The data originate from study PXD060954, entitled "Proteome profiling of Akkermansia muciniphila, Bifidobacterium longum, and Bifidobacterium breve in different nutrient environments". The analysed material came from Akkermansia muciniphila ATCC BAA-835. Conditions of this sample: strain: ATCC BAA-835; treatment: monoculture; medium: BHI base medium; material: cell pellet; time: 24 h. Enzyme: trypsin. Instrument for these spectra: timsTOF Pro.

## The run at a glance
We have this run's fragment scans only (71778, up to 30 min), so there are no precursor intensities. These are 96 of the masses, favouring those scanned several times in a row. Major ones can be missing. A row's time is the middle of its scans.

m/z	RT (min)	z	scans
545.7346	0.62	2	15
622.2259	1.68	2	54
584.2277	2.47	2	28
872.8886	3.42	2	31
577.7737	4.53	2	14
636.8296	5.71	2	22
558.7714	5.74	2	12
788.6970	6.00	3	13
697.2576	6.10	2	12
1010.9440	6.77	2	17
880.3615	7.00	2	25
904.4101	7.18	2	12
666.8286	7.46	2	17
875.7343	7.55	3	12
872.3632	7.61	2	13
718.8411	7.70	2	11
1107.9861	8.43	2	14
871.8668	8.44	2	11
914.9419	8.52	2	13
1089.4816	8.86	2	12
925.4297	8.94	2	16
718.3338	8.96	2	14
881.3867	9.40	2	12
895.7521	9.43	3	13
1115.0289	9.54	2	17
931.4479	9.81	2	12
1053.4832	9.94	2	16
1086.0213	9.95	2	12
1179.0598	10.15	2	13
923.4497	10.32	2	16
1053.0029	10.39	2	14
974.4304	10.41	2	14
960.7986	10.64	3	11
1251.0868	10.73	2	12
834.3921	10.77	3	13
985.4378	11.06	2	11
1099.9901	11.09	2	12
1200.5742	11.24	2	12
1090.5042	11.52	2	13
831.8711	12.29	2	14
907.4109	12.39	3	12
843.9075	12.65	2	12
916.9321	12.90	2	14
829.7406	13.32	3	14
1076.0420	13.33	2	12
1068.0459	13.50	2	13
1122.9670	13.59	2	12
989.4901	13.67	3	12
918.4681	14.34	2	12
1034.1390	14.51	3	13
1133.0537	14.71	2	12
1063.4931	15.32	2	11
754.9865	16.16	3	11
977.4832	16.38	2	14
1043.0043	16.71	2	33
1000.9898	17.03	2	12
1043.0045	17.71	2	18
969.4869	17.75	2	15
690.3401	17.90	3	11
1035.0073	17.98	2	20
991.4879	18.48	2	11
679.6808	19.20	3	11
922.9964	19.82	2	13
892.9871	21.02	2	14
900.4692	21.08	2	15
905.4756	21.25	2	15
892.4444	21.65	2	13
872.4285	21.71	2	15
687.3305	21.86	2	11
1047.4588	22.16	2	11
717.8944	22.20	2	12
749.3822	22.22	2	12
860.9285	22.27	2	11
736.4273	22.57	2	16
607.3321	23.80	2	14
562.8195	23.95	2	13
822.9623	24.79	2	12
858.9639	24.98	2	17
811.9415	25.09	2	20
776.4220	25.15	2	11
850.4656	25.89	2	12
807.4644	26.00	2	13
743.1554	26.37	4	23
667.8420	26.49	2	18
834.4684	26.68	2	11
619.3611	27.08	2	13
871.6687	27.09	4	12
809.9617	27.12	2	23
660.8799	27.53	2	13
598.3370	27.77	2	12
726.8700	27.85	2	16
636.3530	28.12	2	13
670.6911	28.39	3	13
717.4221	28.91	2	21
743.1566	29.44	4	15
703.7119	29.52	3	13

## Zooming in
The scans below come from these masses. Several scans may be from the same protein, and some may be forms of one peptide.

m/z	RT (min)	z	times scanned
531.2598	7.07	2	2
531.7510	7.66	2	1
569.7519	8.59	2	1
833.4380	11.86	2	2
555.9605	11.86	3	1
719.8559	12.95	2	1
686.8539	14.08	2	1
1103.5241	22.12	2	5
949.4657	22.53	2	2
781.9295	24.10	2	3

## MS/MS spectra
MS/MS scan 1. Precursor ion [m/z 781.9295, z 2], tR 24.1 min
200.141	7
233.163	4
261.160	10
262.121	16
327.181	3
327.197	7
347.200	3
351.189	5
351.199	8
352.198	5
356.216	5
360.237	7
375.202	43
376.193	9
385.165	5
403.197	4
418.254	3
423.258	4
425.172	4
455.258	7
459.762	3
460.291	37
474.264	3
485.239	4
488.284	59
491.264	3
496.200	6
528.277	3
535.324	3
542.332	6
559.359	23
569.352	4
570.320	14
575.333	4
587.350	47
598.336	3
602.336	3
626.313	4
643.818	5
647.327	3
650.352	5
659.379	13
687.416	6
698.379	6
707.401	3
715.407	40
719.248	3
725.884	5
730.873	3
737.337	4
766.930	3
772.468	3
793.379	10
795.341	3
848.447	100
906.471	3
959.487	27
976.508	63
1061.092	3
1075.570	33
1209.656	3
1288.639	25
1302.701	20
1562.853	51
Suggested sequence: LFNLVQPTDAIFGK (prob. 99%)
Protein: Pantothenate synthetase (panC, B2UND0)
Peak identities: [(848.45, "y8"), (976.51, "y9"), (488.28, "b4"), (1562.85, "prec"), (587.35, "b5"), (375.20, "b3"), (715.41, "b6"), (460.29, "a4"), (1075.57, "y10"), (959.49, "y9-17"), (559.36, "a5"), (1302.70, "y12"), (570.32, "b5-17"), (261.16, "b2"), (351.20, "y3"), (455.26, "internal NLVQ"), (687.42, "a6"), (698.38, "b6-17"), (650.35, "y6"), (569.35, "b5-18"), (233.16, "a2"), (535.32, "y5")]

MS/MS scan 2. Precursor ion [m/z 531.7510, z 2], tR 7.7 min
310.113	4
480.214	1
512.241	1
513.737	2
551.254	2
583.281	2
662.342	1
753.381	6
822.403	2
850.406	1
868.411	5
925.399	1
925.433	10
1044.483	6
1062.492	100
Suggested sequence: HGN(+0.98)GLAYSSR (prob. 99%)
Protein: Pantothenate synthetase (panC, B2UND0)
Peak identities: [(1062.49, "prec"), (925.43, "y9"), (753.38, "y7"), (868.41, "y8"), (310.11, "b3"), (583.28, "y5"), (551.25, "b6"), (512.24, "y4"), (480.21, "b5"), (850.41, "y8-18")]

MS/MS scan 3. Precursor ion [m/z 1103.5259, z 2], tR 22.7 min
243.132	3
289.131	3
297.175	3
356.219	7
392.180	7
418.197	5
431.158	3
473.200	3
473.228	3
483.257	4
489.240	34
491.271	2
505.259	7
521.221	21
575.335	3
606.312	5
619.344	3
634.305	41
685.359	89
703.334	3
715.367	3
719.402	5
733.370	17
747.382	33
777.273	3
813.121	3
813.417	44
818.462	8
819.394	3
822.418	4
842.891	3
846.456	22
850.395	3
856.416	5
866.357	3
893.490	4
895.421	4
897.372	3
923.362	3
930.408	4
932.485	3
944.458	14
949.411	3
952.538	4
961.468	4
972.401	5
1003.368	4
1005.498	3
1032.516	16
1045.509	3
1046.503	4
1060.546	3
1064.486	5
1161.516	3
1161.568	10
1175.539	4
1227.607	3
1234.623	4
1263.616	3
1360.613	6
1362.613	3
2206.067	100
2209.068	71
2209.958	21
Suggested sequence: IDYLEIVDAETMQPVAENR (prob. 90%)
Protein: Pantothenate synthetase (panC, B2UND0)
Peak identities: [(2206.07, "prec"), (685.36, "y6"), (813.42, "y7"), (634.31, "b5"), (489.24, "y4"), (747.38, "b6"), (846.46, "b7"), (521.22, "internal DYLE"), (1032.52, "b9"), (944.46, "y8"), (1161.57, "b10"), (818.46, "a7"), (356.22, "internal LEI"), (505.26, "b4"), (392.18, "b3"), (1360.61, "y12"), (606.31, "a5"), (418.20, "y3"), (1046.50, "y9 isotope"), (1045.51, "y9"), (842.89, "y15-17^2+"), (243.13, "internal LE")]

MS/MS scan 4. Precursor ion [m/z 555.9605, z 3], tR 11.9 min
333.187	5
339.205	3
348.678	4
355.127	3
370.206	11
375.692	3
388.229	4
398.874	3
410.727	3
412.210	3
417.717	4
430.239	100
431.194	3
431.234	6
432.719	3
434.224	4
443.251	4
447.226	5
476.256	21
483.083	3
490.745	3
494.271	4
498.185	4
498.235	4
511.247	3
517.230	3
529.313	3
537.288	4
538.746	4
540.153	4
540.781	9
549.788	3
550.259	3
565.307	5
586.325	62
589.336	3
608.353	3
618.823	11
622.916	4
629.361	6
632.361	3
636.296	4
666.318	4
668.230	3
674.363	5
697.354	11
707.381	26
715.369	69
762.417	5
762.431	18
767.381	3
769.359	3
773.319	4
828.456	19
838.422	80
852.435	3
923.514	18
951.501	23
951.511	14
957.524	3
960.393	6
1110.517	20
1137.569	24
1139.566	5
Suggested sequence: VKEHAAAMIEGVPGTR (prob. 99%)
Protein: Pantothenate synthetase (panC, B2UND0)
Peak identities: [(430.24, "y4"), (838.42, "b8"), (715.37, "y7"), (586.33, "y6"), (707.38, "b7"), (1137.57, "b11"), (476.26, "b9^2+"), (828.46, "y8"), (923.51, "a9"), (951.51, "b9"), (697.35, "y7-18"), (618.82, "b12^2+"), (540.78, "b10^2+"), (333.19, "y3"), (565.31, "b5"), (494.27, "b4"), (431.19, "internal MIEG"), (529.31, "y5"), (339.21, "b3-18")]

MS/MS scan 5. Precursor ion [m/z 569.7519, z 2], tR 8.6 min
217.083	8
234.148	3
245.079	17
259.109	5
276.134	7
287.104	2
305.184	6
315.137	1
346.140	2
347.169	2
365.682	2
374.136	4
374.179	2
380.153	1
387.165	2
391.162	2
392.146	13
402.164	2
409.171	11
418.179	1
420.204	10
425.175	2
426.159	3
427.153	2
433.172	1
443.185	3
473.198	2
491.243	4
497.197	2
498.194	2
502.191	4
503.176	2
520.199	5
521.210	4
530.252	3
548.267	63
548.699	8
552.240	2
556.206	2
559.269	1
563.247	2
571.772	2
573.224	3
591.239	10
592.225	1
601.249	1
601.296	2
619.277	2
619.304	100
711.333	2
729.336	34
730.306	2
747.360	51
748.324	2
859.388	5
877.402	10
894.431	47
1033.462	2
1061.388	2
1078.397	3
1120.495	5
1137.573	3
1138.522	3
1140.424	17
Suggested sequence: DEFQAGADASK (prob. 99%)
Protein: Pantothenate synthetase (panC, B2UND0)
Peak identities: [(619.30, "y7"), (548.27, "y6"), (747.36, "y8"), (894.43, "y9"), (245.08, "b2"), (392.15, "b3"), (591.24, "b5"), (877.40, "y9-17"), (420.20, "y4"), (217.08, "a2"), (276.13, "internal FQ"), (305.18, "y3"), (520.20, "b4"), (491.24, "y5"), (502.19, "b4-18"), (374.14, "b3-18"), (234.15, "y2"), (530.25, "y6-18"), (573.22, "b5-18"), (601.30, "y7-18"), (503.18, "b4-17"), (347.17, "internal FQA"), (563.25, "a5"), (374.18, "y8^2+")]

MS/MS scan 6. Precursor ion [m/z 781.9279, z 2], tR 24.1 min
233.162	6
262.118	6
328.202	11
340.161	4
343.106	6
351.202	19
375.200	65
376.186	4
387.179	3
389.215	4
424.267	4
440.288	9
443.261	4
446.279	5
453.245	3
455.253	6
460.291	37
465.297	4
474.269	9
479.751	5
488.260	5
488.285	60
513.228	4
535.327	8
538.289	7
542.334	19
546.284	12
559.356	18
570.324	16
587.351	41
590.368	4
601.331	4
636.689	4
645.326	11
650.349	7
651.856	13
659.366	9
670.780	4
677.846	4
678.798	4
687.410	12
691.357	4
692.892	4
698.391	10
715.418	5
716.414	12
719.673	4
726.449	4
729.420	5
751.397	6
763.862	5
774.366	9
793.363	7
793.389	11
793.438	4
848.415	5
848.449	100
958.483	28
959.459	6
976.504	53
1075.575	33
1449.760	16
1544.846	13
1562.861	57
Same precursor as scan 1 and at about the same time. Recurring here: scan 1's b5, b6, y3, y5, y6, y8, y9 and y10.
Suggested sequence: LFNLVQPTDAIFGK (prob. 99%)
Protein: Pantothenate synthetase (panC, B2UND0)
Peak identities: [(848.45, "y8"), (375.20, "b3"), (488.29, "b4"), (1562.86, "prec"), (976.50, "y9"), (587.35, "b5"), (460.29, "a4"), (1075.58, "y10"), (958.48, "y9-18"), (351.20, "y3"), (559.36, "a5"), (570.32, "b5-17"), (1449.76, "y13"), (651.86, "y12^2+"), (645.33, "internal PTDAIF"), (698.39, "b6-17"), (474.27, "internal FNLV"), (535.33, "y5"), (538.29, "y10^2+"), (650.35, "y6"), (233.16, "a2"), (262.12, "internal FN"), (751.40, "y7"), (715.42, "b6"), (479.75, "y9-18^2+"), (389.22, "internal AIFG")]

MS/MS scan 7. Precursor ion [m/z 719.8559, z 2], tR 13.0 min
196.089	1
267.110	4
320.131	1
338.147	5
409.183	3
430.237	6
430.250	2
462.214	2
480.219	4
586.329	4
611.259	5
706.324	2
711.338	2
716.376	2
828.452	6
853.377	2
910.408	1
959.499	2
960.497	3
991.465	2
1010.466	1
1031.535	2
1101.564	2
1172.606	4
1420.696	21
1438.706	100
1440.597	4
Compared with scan 4, this peptide measures about 227.16 Da lighter. Recurring here: scan 4's y4, y6 and y8. Shifted by that mass: scan 4's b4 to 267.11 (b2 here), b5 to 338.15 (b3 here), b7 to 480.22 (b5 here), b8 to 611.26 (b6 here), b11 to 910.41 (b9 here).
Suggested sequence: EHAAAMIEGVPGTR (prob. 99%)
Protein: Pantothenate synthetase (panC, B2UND0)
Peak identities: [(1438.71, "prec"), (430.24, "y4"), (828.45, "y8"), (338.15, "b3"), (611.26, "b6"), (586.33, "y6"), (267.11, "b2"), (480.22, "b5"), (1172.61, "y12"), (409.18, "b4"), (711.34, "prec-17^2+"), (991.47, "b10-18"), (1101.56, "y11"), (706.32, "b7-18"), (853.38, "b8"), (462.21, "b5-18"), (959.50, "y9"), (320.13, "b3-18"), (910.41, "b9")]

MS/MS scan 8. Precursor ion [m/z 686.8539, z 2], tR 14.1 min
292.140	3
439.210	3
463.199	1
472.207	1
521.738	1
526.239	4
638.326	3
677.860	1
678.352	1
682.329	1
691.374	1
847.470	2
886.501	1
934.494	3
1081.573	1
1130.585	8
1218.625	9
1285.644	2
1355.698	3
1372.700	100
Suggested sequence: PGHFSGVC(+57.02)TVLAK (prob. 99%)
Protein: Pantothenate synthetase (panC, B2UND0)
Peak identities: [(1372.70, "prec"), (1218.63, "y11"), (526.24, "b5"), (292.14, "b3"), (934.49, "y9"), (638.33, "y12^2+"), (439.21, "b4"), (847.47, "y8"), (472.21, "b9^2+"), (682.33, "b7"), (1081.57, "y10"), (463.20, "b9-18^2+"), (691.37, "y6"), (521.74, "b10^2+")]

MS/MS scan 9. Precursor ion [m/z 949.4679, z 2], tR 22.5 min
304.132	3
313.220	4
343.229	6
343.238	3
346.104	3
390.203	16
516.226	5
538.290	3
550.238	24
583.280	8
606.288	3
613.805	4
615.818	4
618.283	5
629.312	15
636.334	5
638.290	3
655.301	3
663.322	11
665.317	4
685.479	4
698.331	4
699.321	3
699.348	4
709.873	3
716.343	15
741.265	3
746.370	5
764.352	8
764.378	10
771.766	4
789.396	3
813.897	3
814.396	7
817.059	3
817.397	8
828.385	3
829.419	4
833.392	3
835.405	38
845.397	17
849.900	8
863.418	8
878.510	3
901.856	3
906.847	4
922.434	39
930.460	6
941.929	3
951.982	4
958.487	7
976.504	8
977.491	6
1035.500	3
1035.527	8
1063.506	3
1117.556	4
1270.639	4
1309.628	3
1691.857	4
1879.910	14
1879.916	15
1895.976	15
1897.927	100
Suggested sequence: SIAVEESFLSATLC(+57.02)GASR (prob. 98%)
Protein: Pantothenate synthetase (panC, B2UND0)
Peak identities: [(1897.93, "prec"), (922.43, "y9"), (835.41, "y8"), (550.24, "y5"), (845.40, "b8-18"), (390.20, "y4"), (716.34, "b7"), (629.31, "b6"), (663.32, "y6"), (764.38, "y7"), (817.40, "y8-18"), (583.28, "y11-17^2+"), (863.42, "b8"), (1035.53, "y10"), (764.35, "y14^2+"), (976.50, "b9"), (958.49, "b9-18"), (746.37, "y7-18"), (698.33, "b7-18"), (813.90, "y15^2+")]

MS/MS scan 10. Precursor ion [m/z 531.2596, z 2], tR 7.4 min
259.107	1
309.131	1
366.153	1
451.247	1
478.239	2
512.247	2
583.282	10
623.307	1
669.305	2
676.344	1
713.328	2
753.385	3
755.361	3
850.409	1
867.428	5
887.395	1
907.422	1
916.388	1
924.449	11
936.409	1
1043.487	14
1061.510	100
Compared with scan 2, this peptide measures about 0.98 Da lighter. The peaks in common include that scan's y4, y5 and y7. Shifted by that mass: that scan's b3 to 309.13, y8 to 867.43, y9 to 924.45.
Suggested sequence: HGNGLAYSSR (prob. 99%)
Protein: Pantothenate synthetase (panC, B2UND0)
Peak identities: [(1061.51, "prec"), (924.45, "y9"), (583.28, "y5"), (867.43, "y8"), (753.39, "y7"), (713.33, "b7"), (512.25, "y4"), (887.40, "b9"), (850.41, "y8-17"), (907.42, "y9-17"), (366.15, "b4"), (309.13, "b3")]

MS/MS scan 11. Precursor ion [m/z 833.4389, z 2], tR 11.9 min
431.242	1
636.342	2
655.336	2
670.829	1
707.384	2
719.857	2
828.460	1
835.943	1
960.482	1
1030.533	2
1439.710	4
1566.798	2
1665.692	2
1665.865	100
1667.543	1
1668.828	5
Compared with scan 7, this peptide measures about 227.17 Da heavier. Recurring here: that scan's y8. Moved by the same mass: scan 7's b4 to 636.34 (b6 here), b5 to 707.38 (b7 here).
Suggested sequence: VKEHAAAMIEGVPGTR (prob. 90%)
Protein: Pantothenate synthetase (panC, B2UND0)
Peak identities: [(1665.87, "prec"), (655.34, "y13^2+"), (636.34, "b6"), (1566.80, "y15"), (719.86, "y14^2+"), (707.38, "b7"), (1030.53, "y10"), (828.46, "y8")]

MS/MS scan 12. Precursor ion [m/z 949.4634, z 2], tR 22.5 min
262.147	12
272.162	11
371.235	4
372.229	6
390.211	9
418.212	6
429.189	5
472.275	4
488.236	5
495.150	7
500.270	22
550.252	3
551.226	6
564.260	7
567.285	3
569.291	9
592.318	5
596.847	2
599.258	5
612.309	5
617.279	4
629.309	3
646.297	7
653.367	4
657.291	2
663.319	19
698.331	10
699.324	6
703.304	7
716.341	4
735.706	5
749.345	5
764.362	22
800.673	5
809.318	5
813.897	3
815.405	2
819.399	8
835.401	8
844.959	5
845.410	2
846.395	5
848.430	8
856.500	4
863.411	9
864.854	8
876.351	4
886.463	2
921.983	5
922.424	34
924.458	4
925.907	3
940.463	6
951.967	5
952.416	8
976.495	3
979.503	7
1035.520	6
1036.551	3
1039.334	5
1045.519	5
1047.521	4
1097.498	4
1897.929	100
Same precursor as scan 9 and at about the same time. Recurring here: scan 9's b9, y4, y6, y7, y8, y9, y10 and y15^2+.
Suggested sequence: SIAVEESFLSATLC(+57.02)GASR (prob. 99%)
Protein: Pantothenate synthetase (panC, B2UND0)
Peak identities: [(1897.93, "prec"), (922.42, "y9"), (764.36, "y7"), (500.27, "b5"), (663.32, "y6"), (262.15, "y2"), (272.16, "b3"), (698.33, "b7-18"), (390.21, "y4"), (863.41, "b8"), (835.40, "y8"), (646.30, "y6-17"), (1035.52, "y10"), (940.46, "prec-18^2+"), (1045.52, "b10-18"), (472.28, "a5"), (371.24, "b4"), (716.34, "b7"), (976.50, "b9"), (629.31, "b6"), (813.90, "y15^2+"), (845.41, "b8-18")]

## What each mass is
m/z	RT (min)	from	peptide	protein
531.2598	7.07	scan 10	HGNGLAYSSR	panC
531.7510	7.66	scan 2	HGN(+0.98)GLAYSSR	panC
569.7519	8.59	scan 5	DEFQAGADASK	panC
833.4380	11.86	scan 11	VKEHAAAMIEGVPGTR	panC
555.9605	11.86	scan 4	VKEHAAAMIEGVPGTR	panC
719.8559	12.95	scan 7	EHAAAMIEGVPGTR	panC
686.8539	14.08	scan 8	PGHFSGVC(+57.02)TVLAK	panC
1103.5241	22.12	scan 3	IDYLEIVDAETMQPVAENR	panC
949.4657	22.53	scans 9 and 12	SIAVEESFLSATLC(+57.02)GASR	panC
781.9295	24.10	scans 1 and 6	LFNLVQPTDAIFGK	panC

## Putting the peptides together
- Scans 1, 2, 3, 4, 5, 6, 7, 8, 9, 10, 11 and 12: 8 peptides of Pantothenate synthetase (panC, B2UND0). These scans cover residues 107-151, 181-190 and 214-259 of its 281 residues.